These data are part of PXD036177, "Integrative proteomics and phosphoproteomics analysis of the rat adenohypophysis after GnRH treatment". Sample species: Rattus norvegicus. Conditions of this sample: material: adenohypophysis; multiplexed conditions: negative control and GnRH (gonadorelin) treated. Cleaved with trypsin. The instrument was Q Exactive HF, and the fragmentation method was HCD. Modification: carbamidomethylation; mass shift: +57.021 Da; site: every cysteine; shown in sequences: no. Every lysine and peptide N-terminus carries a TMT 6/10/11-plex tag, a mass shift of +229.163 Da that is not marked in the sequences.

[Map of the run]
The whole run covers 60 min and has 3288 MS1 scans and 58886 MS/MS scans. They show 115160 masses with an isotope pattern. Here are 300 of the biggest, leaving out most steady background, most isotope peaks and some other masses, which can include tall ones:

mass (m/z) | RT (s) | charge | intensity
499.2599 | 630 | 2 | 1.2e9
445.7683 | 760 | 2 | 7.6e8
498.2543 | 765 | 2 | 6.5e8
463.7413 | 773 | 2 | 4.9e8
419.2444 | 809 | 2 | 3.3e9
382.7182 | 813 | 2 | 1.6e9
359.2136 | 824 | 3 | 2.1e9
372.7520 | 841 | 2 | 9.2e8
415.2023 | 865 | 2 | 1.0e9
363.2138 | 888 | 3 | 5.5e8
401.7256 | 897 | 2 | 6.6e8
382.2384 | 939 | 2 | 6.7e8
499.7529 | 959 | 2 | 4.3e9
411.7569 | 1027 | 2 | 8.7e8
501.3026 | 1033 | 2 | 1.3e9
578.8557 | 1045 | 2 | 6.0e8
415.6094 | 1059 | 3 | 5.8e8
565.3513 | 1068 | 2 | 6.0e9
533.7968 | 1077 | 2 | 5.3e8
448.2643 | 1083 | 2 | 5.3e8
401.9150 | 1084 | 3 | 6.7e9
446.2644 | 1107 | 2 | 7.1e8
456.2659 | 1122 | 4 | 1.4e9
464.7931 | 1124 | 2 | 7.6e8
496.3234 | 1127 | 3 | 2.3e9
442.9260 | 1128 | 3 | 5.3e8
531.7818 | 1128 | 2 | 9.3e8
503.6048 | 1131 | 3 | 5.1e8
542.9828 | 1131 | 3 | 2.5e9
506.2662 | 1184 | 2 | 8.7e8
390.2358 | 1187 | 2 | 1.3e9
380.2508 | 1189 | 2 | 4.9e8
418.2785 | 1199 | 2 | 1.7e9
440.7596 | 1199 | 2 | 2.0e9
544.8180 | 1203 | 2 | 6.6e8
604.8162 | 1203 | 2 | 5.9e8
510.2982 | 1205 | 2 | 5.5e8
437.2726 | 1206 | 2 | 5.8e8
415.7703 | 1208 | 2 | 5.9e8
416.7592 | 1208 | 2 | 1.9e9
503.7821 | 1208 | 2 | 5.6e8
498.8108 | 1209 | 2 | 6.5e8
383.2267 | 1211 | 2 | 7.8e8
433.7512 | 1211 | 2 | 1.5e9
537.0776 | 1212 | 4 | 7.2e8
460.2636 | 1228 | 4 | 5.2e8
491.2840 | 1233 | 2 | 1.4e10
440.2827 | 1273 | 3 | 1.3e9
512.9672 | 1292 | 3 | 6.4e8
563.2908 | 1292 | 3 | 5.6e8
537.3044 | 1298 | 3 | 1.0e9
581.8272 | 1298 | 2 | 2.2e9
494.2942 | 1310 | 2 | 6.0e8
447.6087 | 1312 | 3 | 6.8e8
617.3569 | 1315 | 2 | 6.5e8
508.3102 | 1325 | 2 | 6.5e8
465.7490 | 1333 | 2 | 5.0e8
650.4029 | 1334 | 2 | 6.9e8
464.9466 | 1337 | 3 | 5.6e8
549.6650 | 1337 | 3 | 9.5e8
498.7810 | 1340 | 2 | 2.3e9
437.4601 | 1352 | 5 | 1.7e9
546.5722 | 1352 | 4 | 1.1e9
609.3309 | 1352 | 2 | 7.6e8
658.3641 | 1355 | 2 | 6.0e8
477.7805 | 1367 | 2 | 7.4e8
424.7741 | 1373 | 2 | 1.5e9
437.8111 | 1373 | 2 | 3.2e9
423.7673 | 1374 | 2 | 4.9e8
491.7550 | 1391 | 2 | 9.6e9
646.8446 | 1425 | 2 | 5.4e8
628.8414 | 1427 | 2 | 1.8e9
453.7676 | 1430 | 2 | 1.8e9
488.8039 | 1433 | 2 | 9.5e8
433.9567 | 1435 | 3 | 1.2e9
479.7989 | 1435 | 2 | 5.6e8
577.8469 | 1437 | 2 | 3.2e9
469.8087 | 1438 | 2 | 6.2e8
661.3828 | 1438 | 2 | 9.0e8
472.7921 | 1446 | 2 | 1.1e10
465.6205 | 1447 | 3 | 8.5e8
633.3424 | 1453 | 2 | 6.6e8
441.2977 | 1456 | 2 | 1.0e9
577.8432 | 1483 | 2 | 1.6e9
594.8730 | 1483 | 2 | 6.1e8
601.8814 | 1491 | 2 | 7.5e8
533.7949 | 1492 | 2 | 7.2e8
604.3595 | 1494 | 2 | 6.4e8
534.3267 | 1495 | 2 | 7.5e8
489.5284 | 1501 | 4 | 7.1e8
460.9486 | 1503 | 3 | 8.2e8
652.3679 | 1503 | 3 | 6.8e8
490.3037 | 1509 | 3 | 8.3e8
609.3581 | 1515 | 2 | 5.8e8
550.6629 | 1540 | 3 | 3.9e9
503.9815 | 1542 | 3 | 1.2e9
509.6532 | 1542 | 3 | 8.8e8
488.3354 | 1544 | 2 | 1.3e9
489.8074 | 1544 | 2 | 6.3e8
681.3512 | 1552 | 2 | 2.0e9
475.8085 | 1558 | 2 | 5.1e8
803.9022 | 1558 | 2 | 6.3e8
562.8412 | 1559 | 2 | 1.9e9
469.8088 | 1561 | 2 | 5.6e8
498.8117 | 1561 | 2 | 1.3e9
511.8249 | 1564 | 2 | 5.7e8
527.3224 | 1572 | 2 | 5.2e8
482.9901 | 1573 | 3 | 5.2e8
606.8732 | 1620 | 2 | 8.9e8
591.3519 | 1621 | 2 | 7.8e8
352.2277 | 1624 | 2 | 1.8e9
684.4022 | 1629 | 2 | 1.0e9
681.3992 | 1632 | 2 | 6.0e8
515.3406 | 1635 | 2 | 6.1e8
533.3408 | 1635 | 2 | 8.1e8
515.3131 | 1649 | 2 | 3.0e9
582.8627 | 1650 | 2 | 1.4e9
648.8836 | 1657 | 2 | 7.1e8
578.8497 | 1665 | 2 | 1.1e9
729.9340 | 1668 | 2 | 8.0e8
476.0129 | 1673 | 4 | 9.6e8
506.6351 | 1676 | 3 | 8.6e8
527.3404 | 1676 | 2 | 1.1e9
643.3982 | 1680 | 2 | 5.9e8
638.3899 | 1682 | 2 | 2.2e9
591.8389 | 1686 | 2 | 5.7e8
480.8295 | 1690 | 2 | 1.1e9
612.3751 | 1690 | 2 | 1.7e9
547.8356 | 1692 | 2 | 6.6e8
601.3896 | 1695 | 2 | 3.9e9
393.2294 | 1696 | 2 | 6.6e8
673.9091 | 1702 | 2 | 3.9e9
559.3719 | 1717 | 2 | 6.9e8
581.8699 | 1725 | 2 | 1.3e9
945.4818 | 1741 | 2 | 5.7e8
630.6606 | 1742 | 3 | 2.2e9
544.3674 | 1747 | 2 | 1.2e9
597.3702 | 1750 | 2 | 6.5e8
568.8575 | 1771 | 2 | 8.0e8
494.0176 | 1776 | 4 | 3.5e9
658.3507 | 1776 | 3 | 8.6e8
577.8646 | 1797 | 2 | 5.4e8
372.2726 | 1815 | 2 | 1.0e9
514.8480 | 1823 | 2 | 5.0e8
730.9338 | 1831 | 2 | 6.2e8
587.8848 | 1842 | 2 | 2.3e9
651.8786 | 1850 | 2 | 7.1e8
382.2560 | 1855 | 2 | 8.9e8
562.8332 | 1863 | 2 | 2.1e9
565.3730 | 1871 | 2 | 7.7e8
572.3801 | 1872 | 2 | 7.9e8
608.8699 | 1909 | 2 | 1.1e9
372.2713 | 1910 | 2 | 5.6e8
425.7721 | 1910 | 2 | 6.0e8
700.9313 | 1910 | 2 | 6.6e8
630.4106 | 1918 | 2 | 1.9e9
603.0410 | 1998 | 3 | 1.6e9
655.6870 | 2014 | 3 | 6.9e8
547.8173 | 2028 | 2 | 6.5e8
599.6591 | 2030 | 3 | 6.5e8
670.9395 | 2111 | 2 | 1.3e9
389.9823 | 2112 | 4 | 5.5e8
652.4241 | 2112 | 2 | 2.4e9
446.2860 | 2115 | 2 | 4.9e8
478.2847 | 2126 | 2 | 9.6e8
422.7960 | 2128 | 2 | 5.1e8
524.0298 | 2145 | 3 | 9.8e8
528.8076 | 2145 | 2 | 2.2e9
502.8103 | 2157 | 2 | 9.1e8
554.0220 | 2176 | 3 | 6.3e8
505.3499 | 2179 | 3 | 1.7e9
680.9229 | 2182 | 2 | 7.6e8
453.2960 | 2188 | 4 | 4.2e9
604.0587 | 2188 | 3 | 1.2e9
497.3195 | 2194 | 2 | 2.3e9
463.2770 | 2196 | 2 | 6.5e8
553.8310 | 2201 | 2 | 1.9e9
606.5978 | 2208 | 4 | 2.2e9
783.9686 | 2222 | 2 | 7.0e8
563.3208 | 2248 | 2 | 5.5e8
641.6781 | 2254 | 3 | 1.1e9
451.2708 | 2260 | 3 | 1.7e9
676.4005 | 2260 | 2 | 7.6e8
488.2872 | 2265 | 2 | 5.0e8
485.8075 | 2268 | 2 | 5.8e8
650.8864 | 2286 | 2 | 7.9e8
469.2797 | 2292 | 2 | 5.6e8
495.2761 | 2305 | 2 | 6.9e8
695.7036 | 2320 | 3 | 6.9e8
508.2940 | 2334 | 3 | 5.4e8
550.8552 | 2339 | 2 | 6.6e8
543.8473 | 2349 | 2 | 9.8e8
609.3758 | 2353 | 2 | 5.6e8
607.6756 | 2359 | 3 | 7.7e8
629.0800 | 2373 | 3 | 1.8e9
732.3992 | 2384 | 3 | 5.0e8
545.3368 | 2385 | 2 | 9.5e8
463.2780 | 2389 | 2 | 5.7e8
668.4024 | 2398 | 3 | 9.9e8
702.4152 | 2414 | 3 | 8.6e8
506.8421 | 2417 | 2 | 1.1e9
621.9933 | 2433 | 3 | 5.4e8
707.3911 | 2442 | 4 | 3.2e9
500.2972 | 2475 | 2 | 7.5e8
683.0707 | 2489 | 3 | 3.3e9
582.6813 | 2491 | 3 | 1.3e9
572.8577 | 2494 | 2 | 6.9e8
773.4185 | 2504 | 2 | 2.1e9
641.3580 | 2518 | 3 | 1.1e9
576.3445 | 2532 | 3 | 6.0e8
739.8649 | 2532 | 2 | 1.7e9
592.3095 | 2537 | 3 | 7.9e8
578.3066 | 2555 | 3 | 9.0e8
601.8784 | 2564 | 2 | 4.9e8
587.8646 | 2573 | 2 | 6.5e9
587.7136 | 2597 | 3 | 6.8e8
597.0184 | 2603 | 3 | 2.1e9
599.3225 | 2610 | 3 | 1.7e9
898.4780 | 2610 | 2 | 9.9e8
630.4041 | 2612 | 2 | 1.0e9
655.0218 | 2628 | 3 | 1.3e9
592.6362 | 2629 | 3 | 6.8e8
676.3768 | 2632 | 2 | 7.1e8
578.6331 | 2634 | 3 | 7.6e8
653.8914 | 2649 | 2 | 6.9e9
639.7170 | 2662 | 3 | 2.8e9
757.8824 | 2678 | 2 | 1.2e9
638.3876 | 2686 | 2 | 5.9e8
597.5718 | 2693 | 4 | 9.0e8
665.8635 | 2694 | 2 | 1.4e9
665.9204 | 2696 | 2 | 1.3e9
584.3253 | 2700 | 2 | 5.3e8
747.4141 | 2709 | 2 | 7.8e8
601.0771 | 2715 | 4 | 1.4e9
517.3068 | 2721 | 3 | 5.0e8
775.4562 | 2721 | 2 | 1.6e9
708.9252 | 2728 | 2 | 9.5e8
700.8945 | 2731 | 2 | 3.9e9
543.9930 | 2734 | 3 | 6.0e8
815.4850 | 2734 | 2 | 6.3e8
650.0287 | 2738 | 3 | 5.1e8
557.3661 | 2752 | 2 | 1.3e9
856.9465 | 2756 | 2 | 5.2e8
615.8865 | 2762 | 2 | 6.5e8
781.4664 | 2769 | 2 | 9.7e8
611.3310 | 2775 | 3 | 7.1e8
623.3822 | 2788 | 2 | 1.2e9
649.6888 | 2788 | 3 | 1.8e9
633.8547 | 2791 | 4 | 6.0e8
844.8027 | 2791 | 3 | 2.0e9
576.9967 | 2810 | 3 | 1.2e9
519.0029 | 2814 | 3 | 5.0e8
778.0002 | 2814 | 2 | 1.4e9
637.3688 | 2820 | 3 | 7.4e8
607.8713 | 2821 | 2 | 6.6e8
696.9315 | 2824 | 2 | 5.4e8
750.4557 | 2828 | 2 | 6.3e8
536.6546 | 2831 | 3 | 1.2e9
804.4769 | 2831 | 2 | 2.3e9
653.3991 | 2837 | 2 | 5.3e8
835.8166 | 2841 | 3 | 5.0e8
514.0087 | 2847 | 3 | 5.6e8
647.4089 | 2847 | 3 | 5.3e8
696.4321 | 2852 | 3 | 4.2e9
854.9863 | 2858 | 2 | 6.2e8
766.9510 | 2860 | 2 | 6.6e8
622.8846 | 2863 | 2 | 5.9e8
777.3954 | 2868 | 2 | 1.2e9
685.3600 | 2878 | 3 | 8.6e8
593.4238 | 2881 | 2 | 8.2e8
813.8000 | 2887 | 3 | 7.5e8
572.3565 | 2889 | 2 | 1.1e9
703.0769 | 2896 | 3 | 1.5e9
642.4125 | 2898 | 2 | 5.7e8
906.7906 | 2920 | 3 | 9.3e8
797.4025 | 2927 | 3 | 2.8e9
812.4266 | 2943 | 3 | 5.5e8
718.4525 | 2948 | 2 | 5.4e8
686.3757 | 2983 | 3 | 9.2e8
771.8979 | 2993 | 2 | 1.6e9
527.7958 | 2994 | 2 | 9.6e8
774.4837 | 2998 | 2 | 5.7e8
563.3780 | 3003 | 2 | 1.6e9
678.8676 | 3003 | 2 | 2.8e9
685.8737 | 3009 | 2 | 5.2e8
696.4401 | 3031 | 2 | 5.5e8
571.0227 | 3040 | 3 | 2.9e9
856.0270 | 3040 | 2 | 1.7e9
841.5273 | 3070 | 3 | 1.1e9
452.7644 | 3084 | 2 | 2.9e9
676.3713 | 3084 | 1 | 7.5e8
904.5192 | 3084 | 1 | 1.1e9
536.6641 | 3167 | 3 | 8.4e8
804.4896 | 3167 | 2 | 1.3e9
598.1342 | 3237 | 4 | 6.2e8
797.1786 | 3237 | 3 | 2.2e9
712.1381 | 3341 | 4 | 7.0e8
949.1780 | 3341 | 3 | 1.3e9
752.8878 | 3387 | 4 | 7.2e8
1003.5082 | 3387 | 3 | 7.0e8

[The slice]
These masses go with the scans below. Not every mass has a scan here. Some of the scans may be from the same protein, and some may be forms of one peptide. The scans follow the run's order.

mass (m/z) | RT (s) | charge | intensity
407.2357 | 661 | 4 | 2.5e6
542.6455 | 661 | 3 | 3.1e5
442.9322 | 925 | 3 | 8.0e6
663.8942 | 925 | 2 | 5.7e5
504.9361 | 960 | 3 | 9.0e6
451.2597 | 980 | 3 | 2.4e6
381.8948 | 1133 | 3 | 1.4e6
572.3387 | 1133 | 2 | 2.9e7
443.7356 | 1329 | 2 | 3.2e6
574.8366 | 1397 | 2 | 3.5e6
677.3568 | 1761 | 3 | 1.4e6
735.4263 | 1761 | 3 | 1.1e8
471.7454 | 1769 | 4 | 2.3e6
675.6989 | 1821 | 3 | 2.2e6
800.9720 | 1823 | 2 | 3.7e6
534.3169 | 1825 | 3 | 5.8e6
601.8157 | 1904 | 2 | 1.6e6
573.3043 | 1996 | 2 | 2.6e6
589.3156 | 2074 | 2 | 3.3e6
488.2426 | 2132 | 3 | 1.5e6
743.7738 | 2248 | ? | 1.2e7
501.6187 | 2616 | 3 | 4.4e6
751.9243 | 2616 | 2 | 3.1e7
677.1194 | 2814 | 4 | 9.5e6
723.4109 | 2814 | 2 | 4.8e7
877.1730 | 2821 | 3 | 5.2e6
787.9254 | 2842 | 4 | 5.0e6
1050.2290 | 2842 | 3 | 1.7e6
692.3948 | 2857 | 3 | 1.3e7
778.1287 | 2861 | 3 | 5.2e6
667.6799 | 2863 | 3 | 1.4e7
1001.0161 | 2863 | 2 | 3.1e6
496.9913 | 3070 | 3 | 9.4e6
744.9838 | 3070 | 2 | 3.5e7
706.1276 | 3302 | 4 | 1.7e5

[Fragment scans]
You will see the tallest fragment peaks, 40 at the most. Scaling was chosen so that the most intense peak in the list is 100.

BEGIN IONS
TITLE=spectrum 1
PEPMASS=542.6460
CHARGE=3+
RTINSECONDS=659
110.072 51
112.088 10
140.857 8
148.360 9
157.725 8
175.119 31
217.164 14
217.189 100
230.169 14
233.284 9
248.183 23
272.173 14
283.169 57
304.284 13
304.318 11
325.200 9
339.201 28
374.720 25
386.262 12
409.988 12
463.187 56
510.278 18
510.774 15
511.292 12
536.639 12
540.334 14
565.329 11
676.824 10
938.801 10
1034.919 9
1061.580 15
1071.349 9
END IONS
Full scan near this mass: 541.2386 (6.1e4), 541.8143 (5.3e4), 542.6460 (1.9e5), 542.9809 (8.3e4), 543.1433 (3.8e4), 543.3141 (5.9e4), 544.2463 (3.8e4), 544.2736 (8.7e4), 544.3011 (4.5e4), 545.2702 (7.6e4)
Candidate peptides:
#1 GVPGHAVVDHRPR (99%)
Assigned peaks:
y1: 175.119
y2: 272.173
y4: 565.329
y4(2+): 283.169
b2: 386.262
b4: 540.334
b5(2+): 339.201
b6(2+): 374.720
p-H2O(3+): 536.639
imm. H: 110.072
imm. R-NH3: 112.088
intact tag: 230.169

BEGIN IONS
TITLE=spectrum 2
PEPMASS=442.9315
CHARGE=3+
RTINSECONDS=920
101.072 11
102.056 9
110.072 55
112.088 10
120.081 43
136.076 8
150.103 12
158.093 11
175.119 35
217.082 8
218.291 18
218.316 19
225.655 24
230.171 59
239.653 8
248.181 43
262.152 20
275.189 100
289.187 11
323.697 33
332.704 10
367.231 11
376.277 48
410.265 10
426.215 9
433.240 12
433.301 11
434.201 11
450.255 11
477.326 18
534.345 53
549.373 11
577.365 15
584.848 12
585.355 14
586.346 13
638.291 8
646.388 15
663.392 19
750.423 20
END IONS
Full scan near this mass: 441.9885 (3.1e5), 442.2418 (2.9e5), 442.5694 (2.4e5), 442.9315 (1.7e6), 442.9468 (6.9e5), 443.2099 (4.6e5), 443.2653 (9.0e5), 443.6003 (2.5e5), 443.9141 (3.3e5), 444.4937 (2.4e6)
Candidate peptides:
#1 PHLSEGTK (98%)
Assigned peaks:
y1: 376.277
y2: 477.326
y3: 534.345
y4: 663.392
y5: 750.423
b3: 577.365
b3(2+): 289.187
b4(2+): 332.704
b4-H2O: 646.388
b4-H2O(2+): 323.697
a3: 549.373
imm. E: 102.056
imm. H: 110.072
intact tag: 230.171

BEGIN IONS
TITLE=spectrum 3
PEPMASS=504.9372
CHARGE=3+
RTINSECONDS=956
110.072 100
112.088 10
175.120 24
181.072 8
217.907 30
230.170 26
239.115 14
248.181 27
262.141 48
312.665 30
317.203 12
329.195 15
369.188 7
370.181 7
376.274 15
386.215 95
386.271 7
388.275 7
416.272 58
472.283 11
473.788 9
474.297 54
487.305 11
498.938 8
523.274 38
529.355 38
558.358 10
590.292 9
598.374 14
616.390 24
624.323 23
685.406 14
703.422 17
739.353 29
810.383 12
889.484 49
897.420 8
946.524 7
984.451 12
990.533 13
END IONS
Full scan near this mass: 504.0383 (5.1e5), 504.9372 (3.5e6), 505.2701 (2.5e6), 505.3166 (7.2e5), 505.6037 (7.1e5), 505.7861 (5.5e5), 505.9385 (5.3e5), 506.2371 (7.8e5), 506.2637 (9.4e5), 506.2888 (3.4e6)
Candidate peptides:
#1 SVISSADTHGGPR (99%)
Assigned peaks:
y1: 175.120
y3: 329.195
y4: 386.215
y5: 523.274
y5(2+): 262.141
y6: 624.323
y6(2+): 312.665
y7: 739.353
y7(2+): 370.181
y8: 810.383
y9: 897.420
y10: 984.451
b1: 317.203
b2: 416.272
b3: 529.355
b4: 616.390
b5: 703.422
b7: 889.484
b8: 990.533
y4-NH3: 369.188
y12-NH3(2+): 590.292
b4-H2O: 598.374
b5-H2O: 685.406
a2: 388.275
p-H2O(3+): 498.938
internal-TH: 239.115
imm. H: 110.072
imm. R-NH3: 112.088
intact tag: 230.170

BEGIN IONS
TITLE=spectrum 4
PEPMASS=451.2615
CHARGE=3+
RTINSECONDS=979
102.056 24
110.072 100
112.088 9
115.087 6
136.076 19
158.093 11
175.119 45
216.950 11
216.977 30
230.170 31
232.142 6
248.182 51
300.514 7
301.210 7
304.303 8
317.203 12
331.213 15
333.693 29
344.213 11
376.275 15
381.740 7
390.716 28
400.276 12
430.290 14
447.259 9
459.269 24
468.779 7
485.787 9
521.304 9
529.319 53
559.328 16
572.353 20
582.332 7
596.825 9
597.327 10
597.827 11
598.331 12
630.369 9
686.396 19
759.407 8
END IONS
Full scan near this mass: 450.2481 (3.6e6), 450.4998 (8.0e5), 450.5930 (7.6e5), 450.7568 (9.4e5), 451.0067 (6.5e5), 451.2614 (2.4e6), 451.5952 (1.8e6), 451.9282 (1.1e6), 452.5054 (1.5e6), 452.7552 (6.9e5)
Candidate peptides:
#1 AVEHNIQVGR (99%)
Assigned peaks:
y1: 175.119
y2: 232.142
y3: 331.213
y4: 459.269
y5: 572.353
y6: 686.396
b1: 301.210
b2: 400.276
b3: 529.319
b4(2+): 333.693
b5(2+): 390.716
b6(2+): 447.259
y1-NH3: 158.093
imm. E: 102.056
imm. H: 110.072
imm. R-NH3: 112.088
intact tag: 230.170

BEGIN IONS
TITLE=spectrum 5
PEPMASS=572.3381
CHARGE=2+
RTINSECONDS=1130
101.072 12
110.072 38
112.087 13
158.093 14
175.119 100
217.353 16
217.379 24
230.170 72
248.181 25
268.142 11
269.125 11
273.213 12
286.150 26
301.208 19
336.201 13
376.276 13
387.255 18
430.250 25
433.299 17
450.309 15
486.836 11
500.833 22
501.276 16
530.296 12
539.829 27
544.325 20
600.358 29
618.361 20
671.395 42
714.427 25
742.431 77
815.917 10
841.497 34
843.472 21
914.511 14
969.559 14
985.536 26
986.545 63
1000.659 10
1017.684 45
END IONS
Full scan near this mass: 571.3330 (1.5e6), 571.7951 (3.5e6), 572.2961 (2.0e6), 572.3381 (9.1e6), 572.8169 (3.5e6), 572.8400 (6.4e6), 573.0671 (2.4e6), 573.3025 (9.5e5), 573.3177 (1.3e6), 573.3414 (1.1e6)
Candidate peptides:
#1 AEAVAAVQR (99%)
Assigned peaks:
y1: 175.119
y5: 544.325
y7: 714.427
y8: 843.472
b1: 301.208
b2: 430.250
b4: 600.358
b5: 671.395
b6: 742.431
b7: 841.497
b8: 969.559
y1-NH3: 158.093
y2-NH3: 286.150
a1: 273.213
imm. Q: 101.072
imm. R-NH3: 112.087
intact tag: 230.170

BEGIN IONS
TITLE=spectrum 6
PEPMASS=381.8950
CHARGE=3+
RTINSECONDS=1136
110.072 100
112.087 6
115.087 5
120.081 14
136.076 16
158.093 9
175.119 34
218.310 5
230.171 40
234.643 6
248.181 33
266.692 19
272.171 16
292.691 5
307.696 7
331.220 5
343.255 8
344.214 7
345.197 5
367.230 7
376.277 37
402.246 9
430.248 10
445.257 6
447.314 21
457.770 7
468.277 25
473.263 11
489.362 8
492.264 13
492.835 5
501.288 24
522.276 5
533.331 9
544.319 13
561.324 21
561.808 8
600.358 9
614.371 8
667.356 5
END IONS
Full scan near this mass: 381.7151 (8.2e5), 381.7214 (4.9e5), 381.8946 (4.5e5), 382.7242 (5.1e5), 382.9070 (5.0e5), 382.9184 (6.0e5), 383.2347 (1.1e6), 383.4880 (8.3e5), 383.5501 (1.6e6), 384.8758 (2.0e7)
Same neutral mass as scan 5, in a different charge state and at about the same time. Recurring here: scan 5's b2, b4, y1 and y5.
Candidate peptides:
#1 AEAVAAVQR (99%)
Assigned peaks:
y1: 175.119
y3: 402.246
y5: 544.319
b2: 430.248
b3: 501.288
b4: 600.358
y1-NH3: 158.093
imm. R-NH3: 112.087
intact tag: 230.171

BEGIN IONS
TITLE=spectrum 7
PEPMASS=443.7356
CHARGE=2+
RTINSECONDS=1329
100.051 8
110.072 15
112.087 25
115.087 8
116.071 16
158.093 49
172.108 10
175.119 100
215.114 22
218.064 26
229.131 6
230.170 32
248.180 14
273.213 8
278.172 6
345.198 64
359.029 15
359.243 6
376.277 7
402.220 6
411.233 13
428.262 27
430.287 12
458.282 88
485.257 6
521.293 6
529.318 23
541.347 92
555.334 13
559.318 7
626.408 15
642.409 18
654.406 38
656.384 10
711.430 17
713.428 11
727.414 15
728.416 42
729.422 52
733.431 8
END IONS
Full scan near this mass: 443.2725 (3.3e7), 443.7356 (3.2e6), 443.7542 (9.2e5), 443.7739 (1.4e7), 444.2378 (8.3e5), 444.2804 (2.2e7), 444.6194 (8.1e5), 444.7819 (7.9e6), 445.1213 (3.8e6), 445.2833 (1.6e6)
Candidate peptides: unassigned

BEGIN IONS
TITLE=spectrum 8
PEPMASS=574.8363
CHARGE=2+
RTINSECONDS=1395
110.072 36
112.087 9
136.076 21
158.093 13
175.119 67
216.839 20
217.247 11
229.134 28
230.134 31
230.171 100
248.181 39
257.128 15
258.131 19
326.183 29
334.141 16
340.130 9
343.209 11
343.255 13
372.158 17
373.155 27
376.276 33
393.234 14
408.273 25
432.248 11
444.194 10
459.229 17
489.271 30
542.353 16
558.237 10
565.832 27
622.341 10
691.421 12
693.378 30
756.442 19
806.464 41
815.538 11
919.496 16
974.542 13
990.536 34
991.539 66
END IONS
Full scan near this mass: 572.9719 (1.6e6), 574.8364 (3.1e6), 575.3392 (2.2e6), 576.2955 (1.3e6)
Candidate peptides:
#1 YQTALPAR (99%)
Assigned peaks:
y1: 175.119
y3: 343.209
y7: 756.442
b1: 393.234
b3: 622.341
b4: 693.378
b5: 806.464
y1-NH3: 158.093
y3-NH3: 326.183
p-H2O(2+): 565.832
imm. R-NH3: 112.087
imm. Y: 136.076
intact tag: 230.171

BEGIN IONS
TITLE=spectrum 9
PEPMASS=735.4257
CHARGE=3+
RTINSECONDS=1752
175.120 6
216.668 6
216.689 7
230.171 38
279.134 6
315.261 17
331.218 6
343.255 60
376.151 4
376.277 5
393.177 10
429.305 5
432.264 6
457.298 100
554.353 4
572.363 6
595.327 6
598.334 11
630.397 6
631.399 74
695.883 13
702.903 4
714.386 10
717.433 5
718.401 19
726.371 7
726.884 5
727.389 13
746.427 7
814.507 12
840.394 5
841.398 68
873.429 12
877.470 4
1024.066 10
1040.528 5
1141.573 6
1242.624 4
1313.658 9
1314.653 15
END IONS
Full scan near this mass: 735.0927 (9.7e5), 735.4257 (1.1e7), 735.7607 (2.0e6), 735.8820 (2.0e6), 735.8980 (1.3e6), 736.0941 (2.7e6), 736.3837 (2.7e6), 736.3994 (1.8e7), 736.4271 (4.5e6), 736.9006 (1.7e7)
Candidate peptides:
#1 QSQETETKPPIMK (60%)
#2 none of these (40%)
Assigned peaks:
y1: 376.277
y5: 814.507
b8(2+): 695.883
intact tag: 230.171

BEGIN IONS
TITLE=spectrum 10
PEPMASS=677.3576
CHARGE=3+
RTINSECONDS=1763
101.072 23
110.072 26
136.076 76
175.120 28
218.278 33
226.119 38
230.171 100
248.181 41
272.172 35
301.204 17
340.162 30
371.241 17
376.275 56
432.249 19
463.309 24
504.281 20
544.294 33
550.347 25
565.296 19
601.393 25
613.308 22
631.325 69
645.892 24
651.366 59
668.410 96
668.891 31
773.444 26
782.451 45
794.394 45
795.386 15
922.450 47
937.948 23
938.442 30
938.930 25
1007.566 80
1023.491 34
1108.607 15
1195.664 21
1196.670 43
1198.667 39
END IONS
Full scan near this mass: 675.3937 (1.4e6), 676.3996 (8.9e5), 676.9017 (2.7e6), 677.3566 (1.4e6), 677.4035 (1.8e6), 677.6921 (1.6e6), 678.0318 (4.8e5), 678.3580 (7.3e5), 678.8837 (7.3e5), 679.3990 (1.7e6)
Candidate peptides:
#1 AQDSYQTPQNPSIVPR (99%)
Assigned peaks:
y1: 175.120
y2: 272.172
y3: 371.241
y6: 668.410
y7: 782.451
y9: 1007.566
y9(2+): 504.281
y10: 1108.607
b1: 301.204
b3: 544.294
b4: 631.325
b5: 794.394
b6: 922.450
b7: 1023.491
b4-H2O: 613.308
internal-PQ: 226.119
internal-PQN: 340.162
imm. Q: 101.072
imm. Y: 136.076
intact tag: 230.171

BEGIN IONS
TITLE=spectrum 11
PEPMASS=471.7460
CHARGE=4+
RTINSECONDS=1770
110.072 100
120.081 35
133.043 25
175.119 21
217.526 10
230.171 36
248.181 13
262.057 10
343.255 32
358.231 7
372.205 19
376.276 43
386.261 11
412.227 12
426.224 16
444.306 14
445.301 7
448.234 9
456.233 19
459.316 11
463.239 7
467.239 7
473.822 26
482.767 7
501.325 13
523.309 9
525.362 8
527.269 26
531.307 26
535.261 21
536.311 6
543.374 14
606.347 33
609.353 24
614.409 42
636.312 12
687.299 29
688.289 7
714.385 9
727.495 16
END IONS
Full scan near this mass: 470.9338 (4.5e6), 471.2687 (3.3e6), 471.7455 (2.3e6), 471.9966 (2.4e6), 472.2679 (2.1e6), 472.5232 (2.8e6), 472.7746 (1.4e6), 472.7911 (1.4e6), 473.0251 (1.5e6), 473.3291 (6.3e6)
Candidate peptides:
#1 LPCNHIFHTSCLR (99%)
Assigned peaks:
y1: 175.119
y3: 448.234
y5: 636.312
b1: 343.255
b4: 714.385
b5(2+): 426.224
b6(2+): 482.767
p-H2O(4+): 467.239
imm. H: 110.072
imm. F: 120.081
imm. C(cam): 133.043
intact tag: 230.171
Another precursor seems to contribute: LVTALCASGHR [z=3] - y4 456.233, y5 527.269, b3 543.374, b4 614.409, y6 687.299, b5 727.495

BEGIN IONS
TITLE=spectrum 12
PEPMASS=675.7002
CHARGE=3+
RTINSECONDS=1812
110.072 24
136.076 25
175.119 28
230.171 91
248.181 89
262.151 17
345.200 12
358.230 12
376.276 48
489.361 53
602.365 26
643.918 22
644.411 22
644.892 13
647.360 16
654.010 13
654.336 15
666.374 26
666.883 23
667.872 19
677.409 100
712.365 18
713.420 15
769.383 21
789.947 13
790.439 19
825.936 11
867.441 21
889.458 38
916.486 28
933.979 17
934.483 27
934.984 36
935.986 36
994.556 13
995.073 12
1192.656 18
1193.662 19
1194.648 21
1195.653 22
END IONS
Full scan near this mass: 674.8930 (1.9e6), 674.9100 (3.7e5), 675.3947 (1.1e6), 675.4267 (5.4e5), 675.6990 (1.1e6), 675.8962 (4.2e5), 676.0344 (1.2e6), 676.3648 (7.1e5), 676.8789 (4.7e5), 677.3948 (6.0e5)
Candidate peptides:
#1 GVSSSYGLQPSNSAVVSR selected as M+1 (60%)
#2 none of these (40%)
Assigned peaks:
y1: 175.119
y2: 262.151
y9: 916.486
b5: 647.360
b7: 867.441
imm. Y: 136.076
intact tag: 230.171

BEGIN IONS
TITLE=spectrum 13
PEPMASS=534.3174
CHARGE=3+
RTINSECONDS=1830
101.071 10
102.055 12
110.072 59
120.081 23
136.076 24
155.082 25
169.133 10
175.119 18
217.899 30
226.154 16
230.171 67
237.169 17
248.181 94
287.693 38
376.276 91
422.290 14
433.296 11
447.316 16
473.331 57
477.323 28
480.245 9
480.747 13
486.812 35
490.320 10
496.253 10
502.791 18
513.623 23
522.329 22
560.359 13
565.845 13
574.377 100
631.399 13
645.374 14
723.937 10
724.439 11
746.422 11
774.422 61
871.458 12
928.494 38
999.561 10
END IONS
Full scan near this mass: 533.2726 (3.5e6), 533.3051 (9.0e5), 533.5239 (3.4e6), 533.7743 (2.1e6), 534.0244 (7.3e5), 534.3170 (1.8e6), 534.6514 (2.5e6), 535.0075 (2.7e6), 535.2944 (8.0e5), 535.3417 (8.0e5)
Candidate peptides:
#1 TIGSGEPGVPTK (99%)
Assigned peaks:
y1: 376.276
y2: 477.323
y3: 574.377
y3(2+): 287.693
b5: 645.374
b6: 774.422
b8: 928.494
a3: 473.331
a6: 746.422
imm. E: 102.055
intact tag: 230.171

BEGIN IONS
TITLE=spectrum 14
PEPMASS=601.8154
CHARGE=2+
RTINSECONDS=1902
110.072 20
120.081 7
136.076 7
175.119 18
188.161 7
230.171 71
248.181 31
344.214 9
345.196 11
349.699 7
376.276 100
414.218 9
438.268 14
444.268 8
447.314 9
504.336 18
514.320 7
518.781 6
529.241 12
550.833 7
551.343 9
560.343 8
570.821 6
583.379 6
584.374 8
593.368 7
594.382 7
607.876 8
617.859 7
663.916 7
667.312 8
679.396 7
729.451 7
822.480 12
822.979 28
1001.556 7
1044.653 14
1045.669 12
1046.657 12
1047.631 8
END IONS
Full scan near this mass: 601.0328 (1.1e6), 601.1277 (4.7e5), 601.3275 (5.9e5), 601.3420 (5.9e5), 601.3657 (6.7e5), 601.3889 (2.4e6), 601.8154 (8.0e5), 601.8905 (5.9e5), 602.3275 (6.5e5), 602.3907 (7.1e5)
Candidate peptides:
#1 LFYSCQR (60%)
#2 none of these (40%)
Assigned peaks:
y1: 175.119
imm. F: 120.081
imm. Y: 136.076
intact tag: 230.171

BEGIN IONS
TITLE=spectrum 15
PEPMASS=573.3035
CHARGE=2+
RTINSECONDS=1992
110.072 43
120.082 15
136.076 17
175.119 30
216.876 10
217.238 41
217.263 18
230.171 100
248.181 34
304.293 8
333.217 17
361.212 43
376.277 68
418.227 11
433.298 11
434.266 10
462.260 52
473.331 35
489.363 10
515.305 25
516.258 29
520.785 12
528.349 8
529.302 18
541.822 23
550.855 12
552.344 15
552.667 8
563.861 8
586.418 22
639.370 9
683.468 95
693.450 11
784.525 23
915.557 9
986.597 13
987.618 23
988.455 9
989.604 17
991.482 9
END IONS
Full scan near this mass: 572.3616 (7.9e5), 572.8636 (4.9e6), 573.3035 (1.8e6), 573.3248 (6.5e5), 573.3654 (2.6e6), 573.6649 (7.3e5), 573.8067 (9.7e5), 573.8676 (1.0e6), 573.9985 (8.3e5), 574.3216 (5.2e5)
Candidate peptides:
#1 YVFMSNR (85%)
#2 none of these (15%)
Assigned peaks:
y1: 175.119
b3: 639.370
imm. F: 120.082
imm. Y: 136.076
intact tag: 230.171

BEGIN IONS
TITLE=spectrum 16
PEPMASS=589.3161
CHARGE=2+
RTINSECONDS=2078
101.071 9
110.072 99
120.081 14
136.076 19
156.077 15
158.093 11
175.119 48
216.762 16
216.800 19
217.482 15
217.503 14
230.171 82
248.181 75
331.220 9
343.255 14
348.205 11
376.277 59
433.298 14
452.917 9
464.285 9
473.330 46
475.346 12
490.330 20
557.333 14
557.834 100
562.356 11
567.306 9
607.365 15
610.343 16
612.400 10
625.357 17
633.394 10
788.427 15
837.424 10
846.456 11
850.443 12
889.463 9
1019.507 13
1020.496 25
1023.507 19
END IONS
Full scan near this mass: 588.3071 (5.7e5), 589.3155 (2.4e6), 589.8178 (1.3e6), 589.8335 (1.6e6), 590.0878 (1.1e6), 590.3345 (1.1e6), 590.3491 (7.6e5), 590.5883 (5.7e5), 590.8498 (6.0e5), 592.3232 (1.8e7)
Candidate peptides:
#1 TFFYTNR (90%)
Assigned peaks:
y1: 175.119
b1: 331.220
b3: 625.357
b4: 788.427
b5: 889.463
y1-NH3: 158.093
imm. F: 120.081
imm. Y: 136.076
intact tag: 230.171

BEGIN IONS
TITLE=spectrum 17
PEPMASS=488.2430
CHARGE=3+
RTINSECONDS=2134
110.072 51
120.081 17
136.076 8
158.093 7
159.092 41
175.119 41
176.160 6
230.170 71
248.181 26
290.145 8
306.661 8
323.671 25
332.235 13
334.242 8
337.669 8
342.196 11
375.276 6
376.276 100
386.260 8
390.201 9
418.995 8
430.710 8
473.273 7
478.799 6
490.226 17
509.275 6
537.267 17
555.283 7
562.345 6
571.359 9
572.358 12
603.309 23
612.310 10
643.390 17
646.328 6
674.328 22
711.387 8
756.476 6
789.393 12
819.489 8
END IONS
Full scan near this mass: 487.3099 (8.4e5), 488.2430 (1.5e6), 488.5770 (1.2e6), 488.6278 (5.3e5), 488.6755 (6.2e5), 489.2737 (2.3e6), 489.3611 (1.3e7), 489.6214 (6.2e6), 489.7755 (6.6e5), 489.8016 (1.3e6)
Candidate peptides:
#1 CFHWLAEDR (99%)
Assigned peaks:
y1: 175.119
y2: 290.145
y4: 490.226
y5: 603.309
y6: 789.393
b1: 390.201
b2: 537.267
b3: 674.328
b3(2+): 337.669
b4(2+): 430.710
y1-NH3: 158.093
a2: 509.275
a3: 646.328
imm. H: 110.072
imm. F: 120.081
imm. W: 159.092
intact tag: 230.170

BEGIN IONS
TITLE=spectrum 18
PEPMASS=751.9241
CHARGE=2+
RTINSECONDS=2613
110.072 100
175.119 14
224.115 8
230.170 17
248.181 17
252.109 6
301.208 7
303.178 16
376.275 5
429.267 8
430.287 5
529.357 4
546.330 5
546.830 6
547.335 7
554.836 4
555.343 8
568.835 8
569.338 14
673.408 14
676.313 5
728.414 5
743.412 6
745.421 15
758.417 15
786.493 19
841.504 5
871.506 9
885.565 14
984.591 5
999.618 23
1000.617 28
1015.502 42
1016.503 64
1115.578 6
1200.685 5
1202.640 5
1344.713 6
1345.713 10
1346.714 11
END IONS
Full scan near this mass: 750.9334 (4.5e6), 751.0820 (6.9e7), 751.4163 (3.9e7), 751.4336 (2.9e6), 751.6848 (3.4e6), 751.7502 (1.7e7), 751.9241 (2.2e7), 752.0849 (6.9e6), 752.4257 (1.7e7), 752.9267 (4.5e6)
Candidate peptides:
#1 AQLTDLLSEQR (99%)
Assigned peaks:
y1: 175.119
y2: 303.178
y6: 745.421
y10: 1202.640
b1: 301.208
b2: 429.267
b6: 871.506
b7: 984.591
p-NH3(2+): 743.412
intact tag: 230.170
Another precursor seems to contribute: TVVSGLVNHVPLEQMQNR [z=3] - b2 430.287, b3 529.357, b5 673.408, b6 786.493, b7 885.565, y8 1015.502

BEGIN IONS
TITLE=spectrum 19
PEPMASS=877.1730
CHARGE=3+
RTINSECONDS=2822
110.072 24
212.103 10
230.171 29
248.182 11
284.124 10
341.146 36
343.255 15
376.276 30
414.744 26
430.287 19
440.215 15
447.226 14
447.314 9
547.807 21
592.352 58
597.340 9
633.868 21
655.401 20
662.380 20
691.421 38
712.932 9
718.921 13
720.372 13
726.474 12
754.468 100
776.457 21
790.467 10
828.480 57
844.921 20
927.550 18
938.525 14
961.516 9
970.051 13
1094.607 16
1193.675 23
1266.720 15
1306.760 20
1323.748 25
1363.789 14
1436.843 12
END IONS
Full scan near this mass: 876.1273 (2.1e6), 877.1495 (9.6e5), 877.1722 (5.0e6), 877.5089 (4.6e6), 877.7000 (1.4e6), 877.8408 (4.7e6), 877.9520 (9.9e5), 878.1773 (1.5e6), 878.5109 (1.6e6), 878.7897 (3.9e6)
Candidate peptides:
#1 ISPQVPNEVLGPELVHVSEK (99%)
Assigned peaks:
y1: 376.276
y3: 592.352
y4: 691.421
y5: 828.480
y5(2+): 414.744
y6: 927.550
y9: 1266.720
y9(2+): 633.868
y10: 1323.748
y10(2+): 662.380
y11: 1436.843
y11(2+): 718.921
y15(2+): 938.525
b1: 343.255
b2: 430.287
b4: 655.401
b5: 754.468
b8: 1094.607
b9: 1193.675
b10: 1306.760
b11: 1363.789
b16(2+): 970.051
a5: 726.474
internal-PN: 212.103
internal-GPE: 284.124
internal-PNE: 341.146
internal-VPNE: 440.215
imm. H: 110.072
intact tag: 230.171

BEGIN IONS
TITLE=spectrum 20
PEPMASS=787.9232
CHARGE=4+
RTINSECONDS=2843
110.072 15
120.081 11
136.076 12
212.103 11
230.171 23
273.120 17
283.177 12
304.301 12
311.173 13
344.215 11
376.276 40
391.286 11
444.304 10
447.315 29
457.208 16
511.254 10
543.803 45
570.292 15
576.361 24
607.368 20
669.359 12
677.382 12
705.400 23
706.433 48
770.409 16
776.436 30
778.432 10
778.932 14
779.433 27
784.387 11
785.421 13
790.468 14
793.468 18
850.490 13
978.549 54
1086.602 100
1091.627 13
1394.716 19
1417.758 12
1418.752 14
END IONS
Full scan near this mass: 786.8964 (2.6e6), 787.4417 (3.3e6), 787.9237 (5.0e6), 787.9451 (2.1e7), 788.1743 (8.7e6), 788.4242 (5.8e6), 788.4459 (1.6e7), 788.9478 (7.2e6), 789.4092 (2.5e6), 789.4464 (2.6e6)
Candidate peptides:
#1 TIYVSGQIGMDPSSGQLVPGGVAEEAK (99%)
Assigned peaks:
y1: 376.276
y2: 447.315
y3: 576.361
y4: 705.400
y5: 776.436
y9: 1086.602
y9(2+): 543.803
b2: 444.304
b3: 607.368
b4: 706.433
b5: 793.468
b6: 850.490
b7: 978.549
b8: 1091.627
b11: 1394.716
internal-PGG: 212.103
internal-SGQ: 273.120
internal-VPGG: 311.173
internal-PSSGQ: 457.208
internal-PGGVAE: 511.254
internal-PSSGQL: 570.292
imm. Y: 136.076
intact tag: 230.171

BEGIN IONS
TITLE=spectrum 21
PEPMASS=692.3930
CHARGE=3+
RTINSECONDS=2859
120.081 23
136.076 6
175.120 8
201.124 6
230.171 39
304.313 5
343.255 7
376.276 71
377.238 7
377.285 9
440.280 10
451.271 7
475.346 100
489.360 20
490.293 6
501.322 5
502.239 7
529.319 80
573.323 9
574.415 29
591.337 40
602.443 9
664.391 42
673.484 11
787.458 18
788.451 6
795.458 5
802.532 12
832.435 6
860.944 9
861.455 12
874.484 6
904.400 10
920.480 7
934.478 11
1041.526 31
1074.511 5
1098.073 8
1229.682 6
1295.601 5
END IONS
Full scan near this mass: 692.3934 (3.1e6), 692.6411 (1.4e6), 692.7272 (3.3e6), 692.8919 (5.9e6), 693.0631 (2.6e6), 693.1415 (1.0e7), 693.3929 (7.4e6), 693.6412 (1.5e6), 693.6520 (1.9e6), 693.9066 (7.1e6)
Candidate peptides:
#1 QCQEEVASLQAILK (90%)
Assigned peaks:
y1: 376.276
y2: 489.360
y3: 602.443
y4: 673.484
b5: 904.400
b7: 1074.511
intact tag: 230.171

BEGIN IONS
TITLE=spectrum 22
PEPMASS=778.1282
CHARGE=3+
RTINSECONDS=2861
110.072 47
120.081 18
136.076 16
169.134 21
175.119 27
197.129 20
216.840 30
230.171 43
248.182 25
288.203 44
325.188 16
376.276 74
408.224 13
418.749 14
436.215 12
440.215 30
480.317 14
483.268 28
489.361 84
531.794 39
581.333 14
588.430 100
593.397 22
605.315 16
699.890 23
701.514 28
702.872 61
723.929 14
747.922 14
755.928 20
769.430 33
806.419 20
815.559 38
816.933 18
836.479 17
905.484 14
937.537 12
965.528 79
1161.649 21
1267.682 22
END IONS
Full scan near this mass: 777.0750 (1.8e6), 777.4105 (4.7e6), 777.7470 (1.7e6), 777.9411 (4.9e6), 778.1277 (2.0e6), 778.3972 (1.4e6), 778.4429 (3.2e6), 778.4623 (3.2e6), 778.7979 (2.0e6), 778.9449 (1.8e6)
Candidate peptides:
#1 LHLNEEPVQDLNIVLK (99%)
Assigned peaks:
y1: 376.276
y2: 489.361
y3: 588.430
y4: 701.514
y5: 815.559
b2: 480.317
b3: 593.397
b5: 836.479
b5(2+): 418.749
b6: 965.528
b6(2+): 483.268
b7(2+): 531.794
b8: 1161.649
b8(2+): 581.333
b10(2+): 702.872
a6: 937.537
internal-PV-CO: 169.134
internal-PV: 197.129
internal-PVQ: 325.188
internal-PVQD: 440.215
imm. H: 110.072
intact tag: 230.171

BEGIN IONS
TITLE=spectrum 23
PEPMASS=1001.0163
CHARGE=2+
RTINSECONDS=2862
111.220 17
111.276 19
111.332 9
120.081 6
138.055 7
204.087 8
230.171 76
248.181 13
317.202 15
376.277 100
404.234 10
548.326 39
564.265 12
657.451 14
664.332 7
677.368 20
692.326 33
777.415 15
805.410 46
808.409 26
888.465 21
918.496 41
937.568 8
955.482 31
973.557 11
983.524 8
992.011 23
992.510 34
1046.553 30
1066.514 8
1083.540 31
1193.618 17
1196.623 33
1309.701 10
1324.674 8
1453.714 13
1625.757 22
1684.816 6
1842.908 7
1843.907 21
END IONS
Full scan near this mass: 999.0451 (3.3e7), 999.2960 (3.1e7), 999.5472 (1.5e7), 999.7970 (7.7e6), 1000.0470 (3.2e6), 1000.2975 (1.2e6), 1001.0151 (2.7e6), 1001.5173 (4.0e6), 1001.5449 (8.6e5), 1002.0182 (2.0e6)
Candidate peptides:
#1 SSCQIIQFMEGDK (99%)
Assigned peaks:
y1: 376.277
y3: 548.326
y4: 677.368
y5: 808.409
y6: 955.482
y7: 1083.540
y8: 1196.623
y9: 1309.701
y12: 1684.816
b1: 317.202
b2: 404.234
b3: 564.265
b4: 692.326
b5: 805.410
b6: 918.496
b7: 1046.553
b8: 1193.618
b9: 1324.674
b10: 1453.714
b12: 1625.757
y7-NH3: 1066.514
a4: 664.332
a5: 777.415
p-H2O(2+): 992.011
p-NH3(2+): 992.510
imm. F: 120.081
intact tag: 230.171

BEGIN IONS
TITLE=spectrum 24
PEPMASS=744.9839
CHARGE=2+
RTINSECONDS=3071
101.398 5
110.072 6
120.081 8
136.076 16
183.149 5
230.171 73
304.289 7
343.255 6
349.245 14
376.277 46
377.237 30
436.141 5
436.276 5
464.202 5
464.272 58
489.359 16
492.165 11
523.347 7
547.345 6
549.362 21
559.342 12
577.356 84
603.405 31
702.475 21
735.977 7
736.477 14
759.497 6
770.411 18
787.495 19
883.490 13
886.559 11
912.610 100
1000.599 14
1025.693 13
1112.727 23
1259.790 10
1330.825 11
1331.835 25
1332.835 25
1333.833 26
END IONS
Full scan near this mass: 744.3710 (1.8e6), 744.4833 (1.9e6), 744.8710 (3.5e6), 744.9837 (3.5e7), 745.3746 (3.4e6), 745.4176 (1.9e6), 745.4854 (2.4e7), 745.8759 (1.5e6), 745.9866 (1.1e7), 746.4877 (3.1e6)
Candidate peptides:
#1 FSLPIVNLK (99%)
Assigned peaks:
y1: 376.277
y2: 489.359
y3: 603.405
y4: 702.475
y6: 912.610
y7: 1025.693
y8: 1112.727
b1: 377.237
b2: 464.272
b3: 577.356
b5: 787.495
b6: 886.559
b7: 1000.599
b3-H2O: 559.342
a1: 349.245
a2: 436.276
a3: 549.362
a5: 759.497
p-H2O(2+): 735.977
p-NH3(2+): 736.477
imm. F: 120.081
intact tag: 230.171

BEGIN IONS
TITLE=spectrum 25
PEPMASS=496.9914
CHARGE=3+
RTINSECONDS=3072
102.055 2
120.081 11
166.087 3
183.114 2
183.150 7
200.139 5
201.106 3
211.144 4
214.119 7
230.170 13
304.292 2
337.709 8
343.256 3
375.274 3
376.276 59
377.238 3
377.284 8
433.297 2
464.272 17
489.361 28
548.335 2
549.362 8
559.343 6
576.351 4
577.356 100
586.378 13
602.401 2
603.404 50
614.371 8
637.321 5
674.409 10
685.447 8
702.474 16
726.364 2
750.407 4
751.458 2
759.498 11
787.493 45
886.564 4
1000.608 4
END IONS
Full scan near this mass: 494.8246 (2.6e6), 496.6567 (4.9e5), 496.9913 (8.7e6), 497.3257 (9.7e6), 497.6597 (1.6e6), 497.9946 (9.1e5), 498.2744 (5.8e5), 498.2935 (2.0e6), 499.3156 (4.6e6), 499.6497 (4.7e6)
The same neutral mass as scan 24, at another charge and at about the same time. Shared peaks include scan 24's b3, b5, b6, b7, y1, y2, y3 and y4.
Candidate peptides:
#1 FSLPIVNLK (99%)
Assigned peaks:
y1: 376.276
y2: 489.361
y3: 603.404
y4: 702.474
b1: 377.238
b2: 464.272
b3: 577.356
b4: 674.409
b5: 787.493
b6: 886.564
b7: 1000.608
y3-NH3: 586.378
y4-NH3: 685.447
b3-H2O: 559.343
a3: 549.362
a5: 759.498
internal-LP-CO: 183.150
internal-LP: 211.144
internal-VN: 214.119
imm. F: 120.081
intact tag: 230.170

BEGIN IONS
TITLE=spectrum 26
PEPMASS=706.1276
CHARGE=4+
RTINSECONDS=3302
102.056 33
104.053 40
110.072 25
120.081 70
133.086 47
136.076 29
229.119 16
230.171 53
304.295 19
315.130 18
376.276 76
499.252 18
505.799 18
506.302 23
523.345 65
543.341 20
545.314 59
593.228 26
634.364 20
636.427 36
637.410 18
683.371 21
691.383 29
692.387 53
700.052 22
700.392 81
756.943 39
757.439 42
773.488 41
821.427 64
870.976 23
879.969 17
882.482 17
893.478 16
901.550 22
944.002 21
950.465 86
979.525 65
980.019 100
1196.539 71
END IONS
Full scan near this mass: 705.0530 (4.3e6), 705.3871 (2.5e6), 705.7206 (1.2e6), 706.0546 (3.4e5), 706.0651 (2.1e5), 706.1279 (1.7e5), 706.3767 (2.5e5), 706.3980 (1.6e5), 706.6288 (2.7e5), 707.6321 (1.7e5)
Candidate peptides:
#1 SVEFEEMDILDQAALQHLFK (99%)
Assigned peaks:
y1: 376.276
y2: 523.345
y3: 636.427
y4: 773.488
y5: 901.550
y7(2+): 543.341
y11(2+): 756.943
b3: 545.314
b4: 692.387
b5: 821.427
b6: 950.465
b8: 1196.539
internal-VE: 229.119
internal-DQA: 315.130
imm. E: 102.056
imm. M: 104.053
imm. H: 110.072
imm. F: 120.081
intact tag: 230.171
y11(2+) 13C: 757.439

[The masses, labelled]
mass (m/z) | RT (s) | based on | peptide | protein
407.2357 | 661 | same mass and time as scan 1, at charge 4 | GVPGHAVVDHRPR | Rbm26
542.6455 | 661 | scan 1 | GVPGHAVVDHRPR | Rbm26
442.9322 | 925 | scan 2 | PHLSEGTK | Acbd5
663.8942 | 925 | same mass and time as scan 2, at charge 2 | PHLSEGTK | Acbd5
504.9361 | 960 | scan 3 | SVISSADTHGGPR | Zfp638
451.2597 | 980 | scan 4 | AVEHNIQVGR | Smg1
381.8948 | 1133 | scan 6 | AEAVAAVQR | Rabep2
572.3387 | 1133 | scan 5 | AEAVAAVQR | Rabep2
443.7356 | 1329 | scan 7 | not assigned | -
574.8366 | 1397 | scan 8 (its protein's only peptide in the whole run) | YQTALPAR | Kat14 (rests on one peptide)
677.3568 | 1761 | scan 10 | AQDSYQTPQNPSIVPR | Smg1
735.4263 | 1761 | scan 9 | QSQETETKPPIMK (uncertain) | Zfp638, if the peptide is right
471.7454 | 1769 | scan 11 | LPCNHIFHTSCLR | Syvn1
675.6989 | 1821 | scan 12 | GVSSSYGLQPSNSAVVSR selected as M+1 (uncertain) | Smg1, if the peptide is right
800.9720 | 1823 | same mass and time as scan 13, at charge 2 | TIGSGEPGVPTK | Rbm26
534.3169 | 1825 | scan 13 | TIGSGEPGVPTK | Rbm26
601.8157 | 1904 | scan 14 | LFYSCQR (uncertain) | Smg1, if the peptide is right
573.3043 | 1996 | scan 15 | YVFMSNR | Zfp638
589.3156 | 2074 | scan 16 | TFFYTNR | Smg1
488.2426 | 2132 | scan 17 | CFHWLAEDR | Syvn1
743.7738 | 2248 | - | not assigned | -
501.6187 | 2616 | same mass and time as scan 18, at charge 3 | AQLTDLLSEQR | Rabep2
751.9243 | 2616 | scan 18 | AQLTDLLSEQR | Rabep2
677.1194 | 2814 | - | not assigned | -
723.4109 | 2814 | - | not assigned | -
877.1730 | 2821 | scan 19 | ISPQVPNEVLGPELVHVSEK | Dlg1
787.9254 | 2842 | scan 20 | TIYVSGQIGMDPSSGQLVPGGVAEEAK | Rida
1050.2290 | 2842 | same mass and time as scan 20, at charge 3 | TIYVSGQIGMDPSSGQLVPGGVAEEAK | Rida
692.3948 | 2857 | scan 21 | QCQEEVASLQAILK | Rabep2
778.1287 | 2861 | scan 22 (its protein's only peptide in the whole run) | LHLNEEPVQDLNIVLK | Rpusd2 (rests on one peptide)
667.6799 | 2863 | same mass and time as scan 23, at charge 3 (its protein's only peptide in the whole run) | SSCQIIQFMEGDK | Dcaf8 (rests on one peptide)
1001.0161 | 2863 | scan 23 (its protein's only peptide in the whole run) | SSCQIIQFMEGDK | Dcaf8 (rests on one peptide)
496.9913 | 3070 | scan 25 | FSLPIVNLK | Col15a1
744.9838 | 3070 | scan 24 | FSLPIVNLK | Col15a1
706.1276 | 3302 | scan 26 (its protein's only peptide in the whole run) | SVEFEEMDILDQAALQHLFK | Gale (rests on one peptide)

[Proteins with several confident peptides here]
- Scans 1 and 13: 2 peptides of RNA binding motif protein 26 (Rbm26, D3ZRC3). These scans cover residues 503-514 and 889-901 of its 1017 residues.
- Scans 3 and 15: 2 peptides of Zinc finger protein 638 (Zfp638, A0ABK0LYF2). These scans cover residues 449-461 and 1129-1135 of its 2017 residues. Scan 9 may belong here too.
- Scans 4, 10 and 16: 3 peptides of Serine/threonine-protein kinase SMG1 (Smg1, A0A8I6GK52). These scans cover residues 1012-1018, 2231-2246 and 3139-3148 of its 3658 residues. Scans 12 and 14 may belong here too.
- Scans 5, 6, 18 and 21: 3 peptides of Rab GTPase-binding effector protein 2 (Rabep2, Q62835). These scans cover residues 56-78 and 483-493 of its 554 residues.
- Scans 11 and 17: 2 peptides of E3 ubiquitin-protein ligase synoviolin (Syvn1, A6HZC0). These scans cover residues 115-123 and 332-344 of its 639 residues.